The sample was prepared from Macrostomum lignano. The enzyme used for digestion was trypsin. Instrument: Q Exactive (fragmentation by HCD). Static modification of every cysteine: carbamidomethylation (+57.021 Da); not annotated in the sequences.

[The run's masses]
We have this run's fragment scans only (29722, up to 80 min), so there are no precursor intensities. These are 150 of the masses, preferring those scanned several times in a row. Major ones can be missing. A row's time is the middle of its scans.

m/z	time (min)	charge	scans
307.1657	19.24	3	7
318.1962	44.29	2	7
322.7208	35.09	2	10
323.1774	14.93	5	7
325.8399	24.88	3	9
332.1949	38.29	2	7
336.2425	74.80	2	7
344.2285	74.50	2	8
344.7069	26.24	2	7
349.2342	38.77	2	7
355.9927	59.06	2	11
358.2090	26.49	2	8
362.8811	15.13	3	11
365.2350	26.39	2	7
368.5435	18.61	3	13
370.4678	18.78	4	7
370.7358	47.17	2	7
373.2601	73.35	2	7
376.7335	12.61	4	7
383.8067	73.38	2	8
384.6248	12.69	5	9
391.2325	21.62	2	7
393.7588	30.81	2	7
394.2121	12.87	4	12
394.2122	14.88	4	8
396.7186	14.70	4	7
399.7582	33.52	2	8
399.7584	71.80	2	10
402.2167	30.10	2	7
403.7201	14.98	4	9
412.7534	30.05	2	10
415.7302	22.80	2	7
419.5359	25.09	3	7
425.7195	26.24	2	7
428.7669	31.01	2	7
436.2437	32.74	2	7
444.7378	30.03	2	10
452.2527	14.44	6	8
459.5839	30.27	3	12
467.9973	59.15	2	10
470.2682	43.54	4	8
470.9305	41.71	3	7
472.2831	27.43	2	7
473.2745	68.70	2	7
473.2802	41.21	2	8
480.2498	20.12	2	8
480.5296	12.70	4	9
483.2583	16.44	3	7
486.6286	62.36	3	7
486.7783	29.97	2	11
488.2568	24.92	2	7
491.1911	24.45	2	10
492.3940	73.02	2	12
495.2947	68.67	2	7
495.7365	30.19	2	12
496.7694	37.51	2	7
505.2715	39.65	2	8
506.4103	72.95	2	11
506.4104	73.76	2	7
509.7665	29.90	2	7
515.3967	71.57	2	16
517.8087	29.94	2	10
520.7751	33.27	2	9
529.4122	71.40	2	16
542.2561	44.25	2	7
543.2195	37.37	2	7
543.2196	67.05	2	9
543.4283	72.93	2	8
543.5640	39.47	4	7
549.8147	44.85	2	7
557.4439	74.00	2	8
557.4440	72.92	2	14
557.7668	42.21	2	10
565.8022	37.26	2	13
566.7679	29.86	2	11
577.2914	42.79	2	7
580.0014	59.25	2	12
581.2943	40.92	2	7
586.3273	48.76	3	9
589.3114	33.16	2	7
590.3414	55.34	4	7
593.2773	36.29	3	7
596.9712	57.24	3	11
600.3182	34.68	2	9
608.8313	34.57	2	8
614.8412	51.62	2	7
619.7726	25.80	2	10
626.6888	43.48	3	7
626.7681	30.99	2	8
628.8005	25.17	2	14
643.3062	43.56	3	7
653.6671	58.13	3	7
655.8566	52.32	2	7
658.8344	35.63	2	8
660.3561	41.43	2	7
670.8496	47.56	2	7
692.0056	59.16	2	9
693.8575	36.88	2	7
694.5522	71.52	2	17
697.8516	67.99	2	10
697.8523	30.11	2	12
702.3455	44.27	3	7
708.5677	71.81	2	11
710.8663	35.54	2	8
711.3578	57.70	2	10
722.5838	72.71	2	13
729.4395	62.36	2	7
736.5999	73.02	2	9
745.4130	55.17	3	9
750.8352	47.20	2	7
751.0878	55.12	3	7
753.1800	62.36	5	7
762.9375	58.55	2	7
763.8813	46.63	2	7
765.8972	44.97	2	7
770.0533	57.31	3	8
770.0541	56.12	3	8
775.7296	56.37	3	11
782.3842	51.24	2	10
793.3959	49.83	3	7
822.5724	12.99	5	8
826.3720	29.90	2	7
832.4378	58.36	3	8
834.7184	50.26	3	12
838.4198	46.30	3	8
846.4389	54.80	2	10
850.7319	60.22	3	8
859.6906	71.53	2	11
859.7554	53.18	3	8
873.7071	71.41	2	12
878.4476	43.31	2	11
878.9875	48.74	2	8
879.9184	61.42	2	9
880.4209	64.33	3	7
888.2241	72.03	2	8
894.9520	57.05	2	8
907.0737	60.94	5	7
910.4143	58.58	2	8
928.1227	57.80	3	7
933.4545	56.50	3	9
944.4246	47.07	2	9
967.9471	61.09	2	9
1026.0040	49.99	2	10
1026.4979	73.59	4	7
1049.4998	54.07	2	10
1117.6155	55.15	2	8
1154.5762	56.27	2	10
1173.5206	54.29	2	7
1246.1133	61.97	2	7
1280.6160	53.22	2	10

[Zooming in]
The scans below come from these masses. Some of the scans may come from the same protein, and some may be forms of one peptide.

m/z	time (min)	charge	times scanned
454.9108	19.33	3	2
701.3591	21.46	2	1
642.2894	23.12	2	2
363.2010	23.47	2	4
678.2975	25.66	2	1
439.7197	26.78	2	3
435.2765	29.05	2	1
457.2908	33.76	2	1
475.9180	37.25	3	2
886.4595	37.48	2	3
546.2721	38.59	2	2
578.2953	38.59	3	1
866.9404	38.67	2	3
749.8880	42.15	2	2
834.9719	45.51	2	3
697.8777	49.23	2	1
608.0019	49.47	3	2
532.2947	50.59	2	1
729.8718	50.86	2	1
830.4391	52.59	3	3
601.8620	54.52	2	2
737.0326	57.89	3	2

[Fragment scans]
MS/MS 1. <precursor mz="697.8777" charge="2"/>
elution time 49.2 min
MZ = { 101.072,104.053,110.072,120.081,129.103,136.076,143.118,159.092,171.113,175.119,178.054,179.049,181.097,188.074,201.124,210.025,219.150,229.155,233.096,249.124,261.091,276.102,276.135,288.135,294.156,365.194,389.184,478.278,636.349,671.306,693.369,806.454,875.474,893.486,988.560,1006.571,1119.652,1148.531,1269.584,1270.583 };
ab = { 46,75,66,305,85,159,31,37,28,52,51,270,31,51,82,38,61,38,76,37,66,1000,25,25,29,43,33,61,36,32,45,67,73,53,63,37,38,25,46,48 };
Leading candidate: VGHALSAGLSLIPC - 99%
Fragment assignments:
- 110.072: H immonium
- 129.103: a2
- 143.118: internal GL-CO
- 171.113: internal GL
- 179.049: y1
- 201.124: internal LS
- 276.102: y2
- 294.156: b3
- 365.194: b4
- 389.184: y3
- 478.278: b5
- 636.349: b7
- 693.369: b8
- 806.454: b9
- 875.474: b10-H2O
- 893.486: b10
- 988.560: b11-H2O
- 1006.571: b11
- 1119.652: b12

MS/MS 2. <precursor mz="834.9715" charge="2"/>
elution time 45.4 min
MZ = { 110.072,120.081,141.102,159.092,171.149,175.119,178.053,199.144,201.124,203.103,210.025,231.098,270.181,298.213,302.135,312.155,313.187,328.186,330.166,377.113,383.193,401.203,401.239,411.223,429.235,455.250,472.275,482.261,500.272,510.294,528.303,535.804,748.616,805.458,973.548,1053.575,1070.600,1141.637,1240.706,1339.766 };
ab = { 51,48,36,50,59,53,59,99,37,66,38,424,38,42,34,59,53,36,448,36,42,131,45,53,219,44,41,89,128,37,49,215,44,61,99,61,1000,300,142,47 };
Leading candidate: TEVVVAPPAPYLASVR - 99%
Fragment assignments:
- 171.149: internal VV-CO
- 175.119: y1
- 199.144: internal VV
- 203.103: a2
- 231.098: b2
- 270.181: internal VVA
- 298.213: internal VVV
- 312.155: b3-H2O
- 328.186: internal EVV
- 330.166: b3
- 401.239: a4
- 411.223: b4-H2O
- 429.235: b4
- 510.294: b5-H2O
- 528.303: b5
- 535.804: y10^2
- 805.458: y7
- 973.548: y9
- 1053.575: y10-NH3
- 1070.600: y10
- 1141.637: y11
- 1240.706: y12
- 1339.766: y13

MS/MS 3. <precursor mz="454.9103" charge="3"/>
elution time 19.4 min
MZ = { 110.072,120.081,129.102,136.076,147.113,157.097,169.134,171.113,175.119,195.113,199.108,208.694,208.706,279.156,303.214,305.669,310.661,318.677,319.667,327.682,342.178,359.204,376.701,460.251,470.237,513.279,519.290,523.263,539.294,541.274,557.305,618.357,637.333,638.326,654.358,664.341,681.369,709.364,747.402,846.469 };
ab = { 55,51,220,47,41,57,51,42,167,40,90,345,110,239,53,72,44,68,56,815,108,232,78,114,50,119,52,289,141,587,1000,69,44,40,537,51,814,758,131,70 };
Leading candidate: RPAESPAPPTPSR - 99%
Fragment assignments:
- 171.113: internal PT-CO
- 175.119: y1
- 195.113: internal PP
- 199.108: internal PT
- 279.156: y5^2
- 310.661: b6-H2O^2
- 318.677: y6-H2O^2
- 319.667: b6^2
- 327.682: y6^2
- 342.178: y3-NH3
- 359.204: y3
- 460.251: y4
- 513.279: a5
- 523.263: b5-H2O
- 539.294: y5-H2O
- 541.274: b5
- 557.305: y5
- 637.333: y6-NH3
- 638.326: b6
- 654.358: y6
- 681.369: a7
- 709.364: b7
Likely interfering peptide: VGGSSEVEVSEKR, 3+, precursor 454.90. Ions: b2 157.097, y2 303.214, y4 519.290, y5 618.357, y6 747.402, y7 846.469

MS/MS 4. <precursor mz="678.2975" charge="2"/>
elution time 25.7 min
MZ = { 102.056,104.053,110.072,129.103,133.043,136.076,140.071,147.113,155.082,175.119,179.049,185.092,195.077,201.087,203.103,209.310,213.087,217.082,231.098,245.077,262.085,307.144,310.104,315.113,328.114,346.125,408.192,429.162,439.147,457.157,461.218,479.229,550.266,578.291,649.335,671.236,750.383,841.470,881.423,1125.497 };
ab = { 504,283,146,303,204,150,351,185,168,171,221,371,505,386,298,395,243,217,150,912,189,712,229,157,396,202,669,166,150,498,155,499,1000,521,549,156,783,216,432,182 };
Leading candidate: ETDEMTVAATCK - 99%
Fragment assignments:
- 102.056: a1
- 104.053: M immonium
- 129.103: y1-H2O
- 133.043: C(cam) immonium
- 147.113: y1
- 203.103: a2
- 213.087: b2-H2O
- 217.082: internal TD
- 231.098: b2
- 245.077: internal DE
- 262.085: internal TC
- 307.144: y2
- 328.114: b3-H2O
- 346.125: b3
- 408.192: y3
- 457.157: b4-H2O
- 461.218: y4-H2O
- 479.229: y4
- 550.266: y5
- 649.335: y6
- 750.383: y7
- 881.423: y8
- 1125.497: y10

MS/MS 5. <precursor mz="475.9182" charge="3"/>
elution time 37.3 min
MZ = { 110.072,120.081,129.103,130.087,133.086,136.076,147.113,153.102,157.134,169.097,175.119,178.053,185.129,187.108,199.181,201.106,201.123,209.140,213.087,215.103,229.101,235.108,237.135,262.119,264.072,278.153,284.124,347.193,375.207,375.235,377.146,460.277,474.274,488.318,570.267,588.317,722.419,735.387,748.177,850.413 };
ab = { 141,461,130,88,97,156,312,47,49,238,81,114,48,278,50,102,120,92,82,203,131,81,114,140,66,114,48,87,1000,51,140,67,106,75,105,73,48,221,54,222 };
Leading candidate: HVFGEPDALIAEK - 90%
Fragment assignments:
- 110.072: H immonium
- 120.081: F immonium
- 129.103: y1-H2O
- 130.087: y1-NH3
- 147.113: y1
- 209.140: a2
- 237.135: b2
- 284.124: internal GEP
- 347.193: y3
- 460.277: y4
- 570.267: b5

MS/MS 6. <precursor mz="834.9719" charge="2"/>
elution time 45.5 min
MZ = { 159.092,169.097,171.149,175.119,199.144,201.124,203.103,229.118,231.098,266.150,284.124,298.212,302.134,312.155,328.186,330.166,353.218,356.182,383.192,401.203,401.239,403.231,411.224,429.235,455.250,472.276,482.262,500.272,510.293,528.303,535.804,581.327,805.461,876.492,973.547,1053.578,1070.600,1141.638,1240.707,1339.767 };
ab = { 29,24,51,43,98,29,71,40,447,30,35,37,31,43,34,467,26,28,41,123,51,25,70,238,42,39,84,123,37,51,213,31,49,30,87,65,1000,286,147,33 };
Same precursor as scan 2 and at about the same time. The peaks in common include that scan's y1, y7, y9, y10, y10^2, y11, y12 and y13.
Leading candidate: TEVVVAPPAPYLASVR - 99%
Fragment assignments:
- 169.097: internal AP
- 171.149: internal VV-CO
- 175.119: y1
- 199.144: internal VV
- 201.124: internal EV-CO
- 203.103: a2
- 229.118: internal EV
- 231.098: b2
- 266.150: internal APP
- 298.212: internal VVV
- 312.155: b3-H2O
- 328.186: internal EVV
- 330.166: b3
- 401.239: a4
- 411.224: b4-H2O
- 429.235: b4
- 510.293: b5-H2O
- 528.303: b5
- 535.804: y10^2
- 581.327: b6-H2O
- 805.461: y7
- 876.492: y8
- 973.547: y9
- 1053.578: y10-NH3
- 1070.600: y10
- 1141.638: y11
- 1240.707: y12
- 1339.767: y13

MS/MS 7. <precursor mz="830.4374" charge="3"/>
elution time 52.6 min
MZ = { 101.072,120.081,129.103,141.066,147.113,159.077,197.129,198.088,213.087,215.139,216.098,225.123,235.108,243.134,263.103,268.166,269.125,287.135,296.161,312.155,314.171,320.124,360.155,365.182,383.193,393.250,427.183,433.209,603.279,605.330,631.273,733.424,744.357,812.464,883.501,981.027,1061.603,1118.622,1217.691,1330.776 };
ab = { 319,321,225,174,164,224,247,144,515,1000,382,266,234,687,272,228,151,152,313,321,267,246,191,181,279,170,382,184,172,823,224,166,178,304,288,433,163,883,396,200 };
Leading candidate: ELASQPDVDGFLVGGASLKPDFVK - 90%
Fragment assignments:
- 101.072: Q immonium
- 120.081: F immonium
- 129.103: y1-H2O
- 141.066: internal AS-H2O
- 147.113: y1
- 159.077: internal AS
- 197.129: y3^2
- 198.088: internal SQ-H2O
- 213.087: internal PD
- 215.139: a2
- 216.098: internal SQ
- 225.123: b2-H2O
- 235.108: internal DF-CO
- 243.134: b2
- 263.103: internal DF
- 269.125: internal ASQ-H2O
- 287.135: internal ASQ
- 296.161: b3-H2O
- 312.155: internal PDV
- 314.171: b3
- 320.124: internal DGF
- 360.155: internal PDF
- 383.193: b4-H2O
- 393.250: y3
- 427.183: internal PDVD
- 433.209: internal DGFL
- 605.330: y5
- 631.273: internal PDVDGF
- 733.424: y6
- 981.027: y19^2
- 1061.603: y10
- 1118.622: y11
- 1217.691: y12
- 1330.776: y13

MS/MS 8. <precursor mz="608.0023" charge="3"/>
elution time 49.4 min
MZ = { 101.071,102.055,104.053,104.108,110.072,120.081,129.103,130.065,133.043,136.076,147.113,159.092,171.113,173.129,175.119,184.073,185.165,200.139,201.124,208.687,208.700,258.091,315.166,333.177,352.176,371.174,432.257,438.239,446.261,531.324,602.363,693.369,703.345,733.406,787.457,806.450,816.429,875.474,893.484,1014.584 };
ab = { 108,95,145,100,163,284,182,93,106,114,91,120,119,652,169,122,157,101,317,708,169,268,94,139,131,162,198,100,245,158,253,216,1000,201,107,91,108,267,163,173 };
Relative to scan 1, this peptide measures about 427.24 Da heavier. Shared peaks include that scan's b8, b9 and b10. Moved by the same mass: that scan's y2 to 703.345 (y6 here), y3 to 816.429 (y7 here).
Leading candidate: VGHALSAGLSLIPCIGEK - 90%
Fragment assignments:
- 102.055: E immonium
- 110.072: H immonium
- 129.103: a2
- 133.043: C(cam) immonium
- 147.113: y1
- 315.166: y3-H2O
- 333.177: y3
- 352.176: y6^2
- 371.174: internal IPC
- 438.239: b10-H2O^2
- 446.261: y4
- 693.369: b8
- 703.345: y6
- 806.450: b9
- 816.429: y7
- 875.474: b10-H2O
- 893.484: b10

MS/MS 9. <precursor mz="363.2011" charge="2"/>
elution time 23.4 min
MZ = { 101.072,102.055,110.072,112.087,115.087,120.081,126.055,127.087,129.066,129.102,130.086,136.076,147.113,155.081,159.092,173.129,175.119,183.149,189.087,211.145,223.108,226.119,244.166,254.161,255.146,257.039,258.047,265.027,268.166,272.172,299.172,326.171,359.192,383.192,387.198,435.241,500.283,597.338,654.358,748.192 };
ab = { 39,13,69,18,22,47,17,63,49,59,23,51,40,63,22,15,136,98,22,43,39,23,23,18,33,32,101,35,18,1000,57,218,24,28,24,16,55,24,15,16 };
Leading candidate: AGPLDPR - 99%
Fragment assignments:
- 101.072: a2
- 112.087: R-NH3 immonium
- 127.087: internal GP-CO
- 129.066: b2
- 155.081: internal GP
- 175.119: y1
- 183.149: internal PL-CO
- 211.145: internal PL
- 226.119: b3
- 254.161: y2-H2O
- 255.146: y2-NH3
- 268.166: internal GPL
- 272.172: y2
- 299.172: y5^2
- 326.171: internal PLD
- 383.192: internal GPLD
- 387.198: y3
- 500.283: y4
- 597.338: y5
- 654.358: y6

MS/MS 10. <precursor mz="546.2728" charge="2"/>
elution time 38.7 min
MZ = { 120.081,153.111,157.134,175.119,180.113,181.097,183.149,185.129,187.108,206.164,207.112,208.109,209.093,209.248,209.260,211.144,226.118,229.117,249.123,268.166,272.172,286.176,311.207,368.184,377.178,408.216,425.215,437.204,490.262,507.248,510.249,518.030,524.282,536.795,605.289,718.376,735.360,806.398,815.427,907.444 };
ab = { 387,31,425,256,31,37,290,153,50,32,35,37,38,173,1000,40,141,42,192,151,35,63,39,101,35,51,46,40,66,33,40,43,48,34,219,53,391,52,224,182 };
Leading candidate: FEPIDISDR - 99%
Fragment assignments:
- 120.081: F immonium
- 175.119: y1
- 249.123: a2
- 377.178: y3
- 408.216: y7^2
- 490.262: y4
- 605.289: y5
- 718.376: y6
- 815.427: y7

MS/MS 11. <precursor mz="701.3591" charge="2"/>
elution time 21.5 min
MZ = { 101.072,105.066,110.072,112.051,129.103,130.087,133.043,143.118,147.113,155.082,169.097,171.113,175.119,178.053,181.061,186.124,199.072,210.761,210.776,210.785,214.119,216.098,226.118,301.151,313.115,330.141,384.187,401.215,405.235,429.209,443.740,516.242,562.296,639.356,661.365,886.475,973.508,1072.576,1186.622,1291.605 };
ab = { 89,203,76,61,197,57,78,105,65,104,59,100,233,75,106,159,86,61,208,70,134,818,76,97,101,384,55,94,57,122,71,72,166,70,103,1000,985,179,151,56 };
Leading candidate: SQNVSPQVSAQTR - 99%
Fragment assignments:
- 101.072: Q immonium
- 175.119: y1
- 186.124: internal NV-CO
- 199.072: b2-NH3
- 214.119: internal NV
- 216.098: b2
- 226.118: internal PQ
- 301.151: internal NVS
- 313.115: b3-NH3
- 330.141: b3
- 401.215: a4
- 429.209: b4
- 443.740: y8^2
- 516.242: b5
- 562.296: y5
- 661.365: y6
- 886.475: y8
- 973.508: y9
- 1072.576: y10
- 1186.622: y11

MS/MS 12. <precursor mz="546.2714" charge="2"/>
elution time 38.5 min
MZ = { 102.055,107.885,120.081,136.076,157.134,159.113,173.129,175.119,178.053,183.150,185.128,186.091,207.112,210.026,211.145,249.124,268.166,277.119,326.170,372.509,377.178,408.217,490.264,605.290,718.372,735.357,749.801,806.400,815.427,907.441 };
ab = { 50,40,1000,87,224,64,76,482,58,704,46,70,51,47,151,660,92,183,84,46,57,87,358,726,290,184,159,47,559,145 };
The same precursor as scan 10 and at about the same time. Recurring here: scan 10's y1, y3, y4, y5, y6, y7 and y7^2.
Leading candidate: FEPIDISDR - 99%
Fragment assignments:
- 102.055: E immonium
- 120.081: F immonium
- 175.119: y1
- 183.150: internal PI-CO
- 211.145: internal PI
- 249.124: a2
- 277.119: b2
- 326.170: internal PID
- 377.178: y3
- 408.217: y7^2
- 490.264: y4
- 605.290: y5
- 718.372: y6
- 815.427: y7

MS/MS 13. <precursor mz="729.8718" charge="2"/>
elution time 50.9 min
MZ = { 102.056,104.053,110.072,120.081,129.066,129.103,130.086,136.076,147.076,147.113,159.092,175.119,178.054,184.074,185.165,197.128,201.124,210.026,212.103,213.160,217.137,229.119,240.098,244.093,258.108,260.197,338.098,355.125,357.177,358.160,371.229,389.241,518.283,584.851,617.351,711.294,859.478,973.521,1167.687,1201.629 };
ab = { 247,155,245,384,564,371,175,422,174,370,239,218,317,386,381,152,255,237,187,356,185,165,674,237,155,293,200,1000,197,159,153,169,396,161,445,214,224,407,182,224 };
Leading candidate: EQDLNEIVEELK - 99%
Fragment assignments:
- 102.056: a1
- 129.103: y1-H2O
- 130.086: y1-NH3
- 147.113: y1
- 185.165: internal IV-CO
- 201.124: internal DL-CO
- 213.160: internal IV
- 229.119: internal DL
- 240.098: b2-H2O
- 244.093: internal QD
- 258.108: b2
- 260.197: y2
- 355.125: b3-H2O
- 357.177: internal QDL
- 358.160: internal VEE
- 371.229: y3-H2O
- 389.241: y3
- 518.283: y4
- 617.351: y5
- 711.294: b6-H2O
- 859.478: y7
- 973.521: y8
- 1201.629: y10

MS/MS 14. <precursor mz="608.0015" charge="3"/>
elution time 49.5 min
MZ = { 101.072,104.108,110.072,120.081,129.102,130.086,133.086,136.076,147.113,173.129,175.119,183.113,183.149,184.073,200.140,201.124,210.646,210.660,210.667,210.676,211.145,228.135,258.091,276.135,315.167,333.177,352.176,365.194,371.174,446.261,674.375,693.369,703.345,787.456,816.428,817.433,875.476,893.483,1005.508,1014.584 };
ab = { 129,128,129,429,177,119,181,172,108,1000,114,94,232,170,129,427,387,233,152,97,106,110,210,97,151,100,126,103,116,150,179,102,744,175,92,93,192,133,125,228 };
The same precursor as scan 8 and at about the same time. Shared peaks include scan 8's b8, b10, y1, y3, y4, y6, y6^2 and y7.
Leading candidate: VGHALSAGLSLIPCIGEK - 90%
Fragment assignments:
- 110.072: H immonium
- 129.102: a2
- 130.086: y1-NH3
- 147.113: y1
- 315.167: y3-H2O
- 333.177: y3
- 352.176: y6^2
- 365.194: b4
- 371.174: internal IPC
- 446.261: y4
- 693.369: b8
- 703.345: y6
- 816.428: y7
- 817.433: y7 13C
- 875.476: b10-H2O
- 893.483: b10

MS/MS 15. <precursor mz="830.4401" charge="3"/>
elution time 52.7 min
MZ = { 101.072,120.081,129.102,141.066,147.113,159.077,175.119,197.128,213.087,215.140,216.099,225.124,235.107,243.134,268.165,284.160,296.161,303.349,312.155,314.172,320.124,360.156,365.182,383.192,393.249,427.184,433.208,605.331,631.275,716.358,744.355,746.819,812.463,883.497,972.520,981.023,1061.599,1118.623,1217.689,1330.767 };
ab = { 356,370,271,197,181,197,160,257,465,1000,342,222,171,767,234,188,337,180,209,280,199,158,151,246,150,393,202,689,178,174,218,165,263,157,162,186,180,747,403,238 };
Same precursor as scan 7 and at about the same time. Shared peaks include scan 7's y3, y3^2, y5, y10, y11, y12, y13 and y19^2.
Leading candidate: ELASQPDVDGFLVGGASLKPDFVK - 90%
Fragment assignments:
- 101.072: Q immonium
- 120.081: F immonium
- 129.102: y1-H2O
- 141.066: internal AS-H2O
- 147.113: y1
- 159.077: internal AS
- 197.128: y3^2
- 213.087: internal PD
- 215.140: a2
- 216.099: internal SQ
- 225.124: b2-H2O
- 243.134: b2
- 296.161: b3-H2O
- 312.155: internal PDV
- 314.172: b3
- 320.124: internal DGF
- 360.156: internal PDF
- 383.192: b4-H2O
- 393.249: y3
- 427.184: internal PDVD
- 433.208: internal DGFL
- 605.331: y5
- 631.275: internal PDVDGF
- 981.023: y19^2
- 1061.599: y10
- 1118.623: y11
- 1217.689: y12
- 1330.767: y13

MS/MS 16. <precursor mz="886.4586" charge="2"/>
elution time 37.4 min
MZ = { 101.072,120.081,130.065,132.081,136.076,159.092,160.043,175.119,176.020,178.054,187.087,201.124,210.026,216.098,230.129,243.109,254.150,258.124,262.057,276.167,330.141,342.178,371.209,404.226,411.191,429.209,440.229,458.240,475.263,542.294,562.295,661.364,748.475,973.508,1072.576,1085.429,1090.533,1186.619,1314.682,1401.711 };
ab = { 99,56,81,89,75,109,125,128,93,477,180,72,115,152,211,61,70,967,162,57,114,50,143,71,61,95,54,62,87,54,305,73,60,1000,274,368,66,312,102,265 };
Against scan 11, the neutral mass is about 370.20 Da heavier. Shared peaks include scan 11's y1, y5, y6, y9, y10 and y11.
Leading candidate: AWLSQNVSPQVSAQTR - 99%
Fragment assignments:
- 101.072: Q immonium
- 159.092: W immonium
- 175.119: y1
- 201.124: internal LS
- 216.098: internal SQ
- 230.129: a2
- 243.109: internal QN
- 258.124: b2
- 276.167: y2
- 330.141: internal SQN
- 342.178: internal QNV
- 371.209: b3
- 404.226: y3
- 429.209: internal SQNV
- 440.229: b4-H2O
- 458.240: b4
- 475.263: y4
- 562.295: y5
- 661.364: y6
- 973.508: y9
- 1072.576: y10
- 1186.619: y11
- 1314.682: y12
- 1401.711: y13

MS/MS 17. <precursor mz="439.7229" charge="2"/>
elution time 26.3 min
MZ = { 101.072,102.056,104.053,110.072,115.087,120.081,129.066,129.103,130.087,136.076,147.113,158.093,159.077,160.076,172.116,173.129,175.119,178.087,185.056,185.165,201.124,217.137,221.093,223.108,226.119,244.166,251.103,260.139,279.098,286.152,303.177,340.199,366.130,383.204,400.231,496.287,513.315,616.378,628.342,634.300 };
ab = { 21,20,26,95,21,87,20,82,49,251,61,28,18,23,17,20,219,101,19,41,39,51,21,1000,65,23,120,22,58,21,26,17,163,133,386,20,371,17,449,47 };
Leading candidate: SYDLPQR - 99%
Fragment assignments:
- 101.072: Q immonium
- 136.076: Y immonium
- 158.093: y1-NH3
- 175.119: y1
- 223.108: a2
- 226.119: internal PQ
- 251.103: b2
- 279.098: internal YD
- 286.152: y2-NH3
- 303.177: y2
- 366.130: b3
- 383.204: y3-NH3
- 400.231: y3
- 496.287: y4-NH3
- 513.315: y4
- 628.342: y5

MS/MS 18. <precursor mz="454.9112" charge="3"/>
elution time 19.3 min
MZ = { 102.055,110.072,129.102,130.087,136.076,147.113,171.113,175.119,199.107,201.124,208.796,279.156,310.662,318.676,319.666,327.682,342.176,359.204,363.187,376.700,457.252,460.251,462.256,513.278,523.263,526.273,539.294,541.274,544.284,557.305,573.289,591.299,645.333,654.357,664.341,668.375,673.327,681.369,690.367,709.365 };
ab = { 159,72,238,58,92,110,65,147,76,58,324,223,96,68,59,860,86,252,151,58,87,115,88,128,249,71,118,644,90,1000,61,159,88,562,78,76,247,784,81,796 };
The same precursor as scan 3 and at about the same time. Recurring here: scan 3's b7, y1, y3, y4, y5, y5^2, y6 and y6^2.
Leading candidate: RPAESPAPPTPSR - 99%
Fragment assignments:
- 102.055: E immonium
- 171.113: internal PT-CO
- 175.119: y1
- 199.107: internal PT
- 279.156: y5^2
- 310.662: b6-H2O^2
- 318.676: y6-H2O^2
- 319.666: b6^2
- 327.682: y6^2
- 342.176: y3-NH3
- 359.204: y3
- 460.251: y4
- 513.278: a5
- 523.263: b5-H2O
- 539.294: y5-H2O
- 541.274: b5
- 557.305: y5
- 654.357: y6
- 681.369: a7
- 709.365: b7

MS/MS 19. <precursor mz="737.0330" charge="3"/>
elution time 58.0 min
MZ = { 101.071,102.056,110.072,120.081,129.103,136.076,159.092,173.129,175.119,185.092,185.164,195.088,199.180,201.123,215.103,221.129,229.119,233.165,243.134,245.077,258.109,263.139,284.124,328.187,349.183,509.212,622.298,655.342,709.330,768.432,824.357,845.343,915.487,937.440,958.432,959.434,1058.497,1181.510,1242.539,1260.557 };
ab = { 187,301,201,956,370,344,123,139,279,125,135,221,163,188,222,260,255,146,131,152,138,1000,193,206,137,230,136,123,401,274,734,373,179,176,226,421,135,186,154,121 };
Leading candidate: DNKPSIIFIDEIDSLCSSR - 99%
Fragment assignments:
- 102.056: E immonium
- 120.081: F immonium
- 175.119: y1
- 349.183: y3
- 509.212: y4
- 622.298: y5
- 655.342: b6
- 709.330: y6
- 768.432: b7
- 824.357: y7
- 915.487: b8
- 937.440: y8
- 1181.510: y10

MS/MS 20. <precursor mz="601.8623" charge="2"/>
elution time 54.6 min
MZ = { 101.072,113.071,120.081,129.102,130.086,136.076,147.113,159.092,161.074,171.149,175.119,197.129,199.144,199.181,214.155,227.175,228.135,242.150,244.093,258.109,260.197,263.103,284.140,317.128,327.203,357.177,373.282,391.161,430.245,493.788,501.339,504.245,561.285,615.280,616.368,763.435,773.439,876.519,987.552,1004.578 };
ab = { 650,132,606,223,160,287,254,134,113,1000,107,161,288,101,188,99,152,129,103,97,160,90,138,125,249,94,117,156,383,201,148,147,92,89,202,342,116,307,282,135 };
Leading candidate: VVQLFDQLLK - 99%
Fragment assignments:
- 101.072: Q immonium
- 120.081: F immonium
- 129.102: y1-H2O
- 130.086: y1-NH3
- 147.113: y1
- 171.149: a2
- 199.144: b2
- 199.181: internal LL-CO
- 214.155: internal QL-CO
- 227.175: internal LL
- 228.135: internal VQ
- 242.150: internal QL
- 244.093: internal DQ
- 260.197: y2
- 263.103: internal FD
- 327.203: b3
- 357.177: internal DQL
- 373.282: y3
- 391.161: internal FDQ
- 430.245: y7-NH3^2
- 493.788: y8-H2O^2
- 501.339: y4
- 504.245: internal QLFD
- 616.368: y5
- 763.435: y6
- 876.519: y7
- 987.552: y8-NH3
- 1004.578: y8

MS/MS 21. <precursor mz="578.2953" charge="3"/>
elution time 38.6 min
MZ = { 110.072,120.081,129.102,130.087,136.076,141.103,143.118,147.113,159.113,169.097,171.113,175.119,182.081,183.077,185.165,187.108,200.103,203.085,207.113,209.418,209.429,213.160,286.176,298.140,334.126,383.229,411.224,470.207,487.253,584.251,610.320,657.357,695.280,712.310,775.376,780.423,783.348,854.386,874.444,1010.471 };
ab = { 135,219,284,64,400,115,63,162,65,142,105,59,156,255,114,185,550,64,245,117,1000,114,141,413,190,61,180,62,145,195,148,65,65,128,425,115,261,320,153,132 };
Leading candidate: AQLPAEIGVAAQNCYK - 99%
Fragment assignments:
- 129.102: y1-H2O
- 130.087: y1-NH3
- 136.076: Y immonium
- 147.113: y1
- 183.077: b2-NH3
- 200.103: b2
- 298.140: internal PAE
- 411.224: internal LPAE
- 470.207: y3
- 584.251: y4
- 610.320: b6
- 695.280: y5-NH3
- 712.310: y5
- 780.423: b8
- 783.348: y6
- 854.386: y7
- 1010.471: y9

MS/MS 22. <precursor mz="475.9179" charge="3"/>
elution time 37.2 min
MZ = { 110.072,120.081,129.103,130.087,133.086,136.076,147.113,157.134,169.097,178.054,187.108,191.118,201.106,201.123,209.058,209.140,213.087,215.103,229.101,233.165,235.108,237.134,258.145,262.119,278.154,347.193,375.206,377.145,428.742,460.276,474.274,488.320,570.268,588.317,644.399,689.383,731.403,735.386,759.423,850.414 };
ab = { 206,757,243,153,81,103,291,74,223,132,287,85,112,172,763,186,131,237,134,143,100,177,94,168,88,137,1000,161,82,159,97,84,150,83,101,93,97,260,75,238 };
Same precursor as scan 5 and at about the same time. Shared peaks include that scan's b2, b5, y1, y3 and y4.
Leading candidate: HVFGEPDALIAEK - 99%
Fragment assignments:
- 110.072: H immonium
- 120.081: F immonium
- 129.103: y1-H2O
- 130.087: y1-NH3
- 147.113: y1
- 209.140: a2
- 237.134: b2
- 258.145: y2-H2O
- 347.193: y3
- 428.742: y8^2
- 460.276: y4
- 570.268: b5
- 644.399: y6
- 759.423: y7

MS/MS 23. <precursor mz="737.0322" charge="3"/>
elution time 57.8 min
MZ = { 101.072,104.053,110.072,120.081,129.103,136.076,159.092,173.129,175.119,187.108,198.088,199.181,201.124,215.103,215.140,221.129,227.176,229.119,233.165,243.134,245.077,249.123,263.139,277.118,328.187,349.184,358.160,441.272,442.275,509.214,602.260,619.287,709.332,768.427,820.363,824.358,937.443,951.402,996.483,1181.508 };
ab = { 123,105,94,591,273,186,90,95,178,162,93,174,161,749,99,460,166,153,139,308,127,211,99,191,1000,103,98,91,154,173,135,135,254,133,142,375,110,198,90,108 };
The same precursor as scan 19 and at about the same time. Shared peaks include that scan's b7, y1, y3, y4, y6, y7, y8 and y10.
Leading candidate: DNKPSIIFIDEIDSLCSSR - 90%
Fragment assignments:
- 120.081: F immonium
- 175.119: y1
- 349.184: y3
- 358.160: internal IDE
- 509.214: y4
- 709.332: y6
- 768.427: b7
- 824.358: y7
- 937.443: y8
- 1181.508: y10

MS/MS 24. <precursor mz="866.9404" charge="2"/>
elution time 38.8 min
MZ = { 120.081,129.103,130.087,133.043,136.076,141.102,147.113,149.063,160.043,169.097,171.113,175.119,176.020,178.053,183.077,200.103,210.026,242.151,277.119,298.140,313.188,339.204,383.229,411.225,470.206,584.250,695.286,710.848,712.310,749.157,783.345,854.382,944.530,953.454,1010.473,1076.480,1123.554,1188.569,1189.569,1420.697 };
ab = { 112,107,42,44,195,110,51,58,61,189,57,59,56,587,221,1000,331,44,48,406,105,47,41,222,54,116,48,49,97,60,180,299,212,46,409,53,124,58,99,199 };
The same neutral mass as scan 21, at another charge and at about the same time. The peaks in common include scan 21's b2, y1, y3, y4, y5, y6, y7 and y9.
Leading candidate: AQLPAEIGVAAQNCYK - 99%
Fragment assignments:
- 129.103: y1-H2O
- 130.087: y1-NH3
- 133.043: C(cam) immonium
- 136.076: Y immonium
- 141.102: internal PA-CO
- 147.113: y1
- 169.097: internal PA
- 171.113: internal IG
- 183.077: b2-NH3
- 200.103: b2
- 242.151: internal QL
- 298.140: internal PAE
- 313.188: b3
- 339.204: internal QLP
- 411.225: internal LPAE
- 470.206: y3
- 584.250: y4
- 695.286: y5-NH3
- 710.848: y13^2
- 712.310: y5
- 783.345: y6
- 854.382: y7
- 953.454: y8
- 1010.473: y9
- 1123.554: y10
- 1420.697: y13

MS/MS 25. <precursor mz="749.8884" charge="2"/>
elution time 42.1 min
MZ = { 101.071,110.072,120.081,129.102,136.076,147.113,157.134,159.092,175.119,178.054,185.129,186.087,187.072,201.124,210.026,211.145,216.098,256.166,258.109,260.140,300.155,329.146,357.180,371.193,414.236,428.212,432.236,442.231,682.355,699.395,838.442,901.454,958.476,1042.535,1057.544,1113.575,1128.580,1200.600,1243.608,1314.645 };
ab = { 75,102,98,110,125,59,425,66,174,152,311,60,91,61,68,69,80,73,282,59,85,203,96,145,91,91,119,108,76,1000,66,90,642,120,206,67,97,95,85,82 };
Leading candidate: AIADAVGSDPAVWAR - 99%
Fragment assignments:
- 157.134: a2
- 159.092: W immonium
- 175.119: y1
- 185.129: b2
- 187.072: internal AD
- 256.166: b3
- 258.109: internal ADA
- 300.155: internal IAD
- 357.180: internal ADAV
- 371.193: b4
- 414.236: a5
- 432.236: y3
- 442.231: b5
- 699.395: y6
- 901.454: y8
- 958.476: y9
- 1057.544: y10
- 1128.580: y11
- 1243.608: y12
- 1314.645: y13

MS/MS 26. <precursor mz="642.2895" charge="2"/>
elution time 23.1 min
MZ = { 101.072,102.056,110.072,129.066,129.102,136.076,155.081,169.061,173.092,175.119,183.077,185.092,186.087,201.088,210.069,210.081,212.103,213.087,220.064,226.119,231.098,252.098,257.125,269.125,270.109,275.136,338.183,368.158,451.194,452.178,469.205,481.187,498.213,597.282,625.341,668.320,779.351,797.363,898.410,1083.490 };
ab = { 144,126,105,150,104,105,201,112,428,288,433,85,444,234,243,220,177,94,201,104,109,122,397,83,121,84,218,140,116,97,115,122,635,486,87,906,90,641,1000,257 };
Leading candidate: EAGQTEAVCYR - 99%
Fragment assignments:
- 101.072: Q immonium
- 102.056: a1
- 129.066: internal AG
- 136.076: Y immonium
- 173.092: a2
- 175.119: y1
- 183.077: b2-H2O
- 186.087: internal GQ
- 201.088: b2
- 213.087: internal TE-H2O
- 231.098: internal TE
- 257.125: internal AGQ
- 338.183: y2
- 368.158: b4-H2O
- 469.205: b5-H2O
- 481.187: y3-NH3
- 498.213: y3
- 597.282: y4
- 668.320: y5
- 779.351: y6-H2O
- 797.363: y6
- 898.410: y7
- 1083.490: y9

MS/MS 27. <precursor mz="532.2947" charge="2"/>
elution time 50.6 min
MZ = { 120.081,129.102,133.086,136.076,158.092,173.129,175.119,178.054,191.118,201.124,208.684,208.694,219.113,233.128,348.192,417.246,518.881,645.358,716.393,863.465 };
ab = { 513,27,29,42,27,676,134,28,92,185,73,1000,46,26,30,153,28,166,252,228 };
Leading candidate: SLFALDLER - 99%
Fragment assignments:
- 120.081: F immonium
- 158.092: y1-NH3
- 173.129: a2
- 175.119: y1
- 191.118: internal FA-CO
- 201.124: b2
- 219.113: internal FA
- 348.192: b3
- 417.246: y3
- 645.358: y5
- 716.393: y6
- 863.465: y7

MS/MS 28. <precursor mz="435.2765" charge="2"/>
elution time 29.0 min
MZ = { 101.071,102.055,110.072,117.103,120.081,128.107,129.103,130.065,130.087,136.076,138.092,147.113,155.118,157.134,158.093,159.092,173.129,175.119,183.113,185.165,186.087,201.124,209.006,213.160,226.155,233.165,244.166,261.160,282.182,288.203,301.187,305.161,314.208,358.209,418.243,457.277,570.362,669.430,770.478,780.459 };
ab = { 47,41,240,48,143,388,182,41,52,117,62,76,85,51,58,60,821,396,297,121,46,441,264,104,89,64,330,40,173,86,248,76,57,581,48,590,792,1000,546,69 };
Leading candidate: VTVLVGGPK - 99%
Fragment assignments:
- 129.103: y1-H2O
- 130.087: y1-NH3
- 147.113: y1
- 173.129: a2
- 183.113: b2-H2O
- 185.165: internal VL-CO
- 201.124: b2
- 213.160: internal VL
- 226.155: y2-H2O
- 244.166: y2
- 282.182: b3-H2O
- 301.187: y3
- 314.208: internal TVL
- 358.209: y4
- 457.277: y5
- 570.362: y6
- 669.430: y7
- 770.478: y8

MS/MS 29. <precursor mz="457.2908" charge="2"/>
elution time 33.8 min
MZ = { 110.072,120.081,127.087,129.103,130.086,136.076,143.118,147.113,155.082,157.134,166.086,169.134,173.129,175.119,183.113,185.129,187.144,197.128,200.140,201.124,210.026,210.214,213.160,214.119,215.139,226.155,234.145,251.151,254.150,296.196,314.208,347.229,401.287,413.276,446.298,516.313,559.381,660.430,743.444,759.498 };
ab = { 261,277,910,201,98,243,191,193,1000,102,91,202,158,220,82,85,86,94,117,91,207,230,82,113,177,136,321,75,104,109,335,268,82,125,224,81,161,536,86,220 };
Leading candidate: GPVTIVISK - 99%
Fragment assignments:
- 127.087: a2
- 129.103: y1-H2O
- 130.086: y1-NH3
- 147.113: y1
- 155.082: b2
- 169.134: internal PV-CO
- 173.129: internal VT-CO
- 183.113: internal VT-H2O
- 197.128: internal PV
- 201.124: internal VT
- 213.160: internal IV
- 215.139: y4-NH3^2
- 226.155: a3
- 234.145: y2
- 254.150: b3
- 296.196: internal VTI-H2O
- 314.208: internal VTI
- 347.229: y3
- 413.276: internal VTIV
- 446.298: y4
- 559.381: y5
- 660.430: y6
- 759.498: y7

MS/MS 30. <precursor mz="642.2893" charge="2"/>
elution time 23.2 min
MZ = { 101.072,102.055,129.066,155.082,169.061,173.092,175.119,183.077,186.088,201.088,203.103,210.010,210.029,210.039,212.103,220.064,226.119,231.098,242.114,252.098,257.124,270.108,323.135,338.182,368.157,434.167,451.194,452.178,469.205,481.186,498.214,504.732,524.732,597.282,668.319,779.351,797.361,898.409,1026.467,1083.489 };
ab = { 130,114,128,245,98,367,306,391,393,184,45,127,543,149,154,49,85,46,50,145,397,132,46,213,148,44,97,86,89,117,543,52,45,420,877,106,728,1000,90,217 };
Same precursor as scan 26 and at about the same time. The peaks in common include scan 26's y1, y2, y3, y4, y5, y6, y7 and y9.
Leading candidate: EAGQTEAVCYR - 99%
Fragment assignments:
- 101.072: Q immonium
- 102.055: a1
- 129.066: internal AG
- 173.092: a2
- 175.119: y1
- 183.077: b2-H2O
- 186.088: internal GQ
- 201.088: b2
- 203.103: internal TE-CO
- 231.098: internal TE
- 257.124: internal AGQ
- 338.182: y2
- 368.157: b4-H2O
- 469.205: b5-H2O
- 481.186: y3-NH3
- 498.214: y3
- 504.732: y8-H2O^2
- 597.282: y4
- 668.319: y5
- 779.351: y6-H2O
- 797.361: y6
- 898.409: y7
- 1026.467: y8
- 1083.489: y9

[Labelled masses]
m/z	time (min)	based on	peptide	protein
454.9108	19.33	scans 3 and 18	RPAESPAPPTPSR	DEK-C domain-containing protein (A0A267FSD7)
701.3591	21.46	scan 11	SQNVSPQVSAQTR	Triosephosphate isomerase (A0A1I8GTQ0)
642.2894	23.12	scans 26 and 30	EAGQTEAVCYR	Triosephosphate isomerase (A0A1I8GTQ0)
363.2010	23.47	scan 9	AGPLDPR	Triosephosphate isomerase (A0A1I8GTQ0)
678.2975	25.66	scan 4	ETDEMTVAATCK	Vitellogenin domain-containing protein (A0A1I8JCU4)
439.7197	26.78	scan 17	SYDLPQR	Vitellogenin domain-containing protein (A0A1I8JCU4)
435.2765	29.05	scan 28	VTVLVGGPK	Vitellogenin domain-containing protein (A0A1I8JCU4)
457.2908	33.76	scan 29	GPVTIVISK	Vitellogenin domain-containing protein (A0A1I8JCU4)
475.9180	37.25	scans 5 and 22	HVFGEPDALIAEK	Triosephosphate isomerase (A0A1I8GTQ0)
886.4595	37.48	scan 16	AWLSQNVSPQVSAQTR	Triosephosphate isomerase (A0A1I8GTQ0)
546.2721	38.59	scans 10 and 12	FEPIDISDR	DEK-C domain-containing protein (A0A267FSD7)
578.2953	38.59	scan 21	AQLPAEIGVAAQNCYK	Triosephosphate isomerase (A0A1I8GTQ0)
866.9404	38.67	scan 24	AQLPAEIGVAAQNCYK	Triosephosphate isomerase (A0A1I8GTQ0)
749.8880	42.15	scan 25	AIADAVGSDPAVWAR	Triosephosphate isomerase (A0A1I8GTQ0)
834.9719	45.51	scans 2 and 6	TEVVVAPPAPYLASVR	Triosephosphate isomerase (A0A1I8GTQ0)
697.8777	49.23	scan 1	VGHALSAGLSLIPC	Triosephosphate isomerase (A0A1I8GTQ0)
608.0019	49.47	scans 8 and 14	VGHALSAGLSLIPCIGEK	Triosephosphate isomerase (A0A1I8GTQ0)
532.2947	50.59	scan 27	SLFALDLER	DEK-C domain-containing protein (A0A267FSD7)
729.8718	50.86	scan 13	EQDLNEIVEELK	Vitellogenin domain-containing protein (A0A1I8JCU4)
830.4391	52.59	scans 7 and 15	ELASQPDVDGFLVGGASLKPDFVK	Triosephosphate isomerase (A0A1I8GTQ0)
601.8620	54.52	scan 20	VVQLFDQLLK	Vitellogenin domain-containing protein (A0A1I8JCU4)
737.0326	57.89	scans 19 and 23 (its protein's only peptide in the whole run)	DNKPSIIFIDEIDSLCSSR	a variant or close relative of vesicle-fusing ATPase (A0A1I8J6R1) (rests on one peptide)

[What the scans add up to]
- Scans 1, 2, 5, 6, 7, 8, 9, 11, 14, 15, 16, 21, 22, 24, 25, 26 and 30: 11 peptides of Triosephosphate isomerase (A0A1I8GTQ0). These scans cover residues 38-76, 108-138, 143-153, 157-171, 202-217 and 231-254 of its 260 residues.
- Scans 3, 10, 12, 18 and 27: 3 peptides of DEK-C domain-containing protein (BOX15_Mlig024736g3, A0A267FSD7). These scans cover residues 86-98, 209-217 and 435-443 of its 455 residues.
- Scans 4, 13, 17, 20, 28 and 29: 6 peptides of Vitellogenin domain-containing protein (A0A1I8JCU4). These scans cover residues 182-193, 352-361, 386-397, 1548-1556, 1574-1582 and 1666-1672 of its 2081 residues.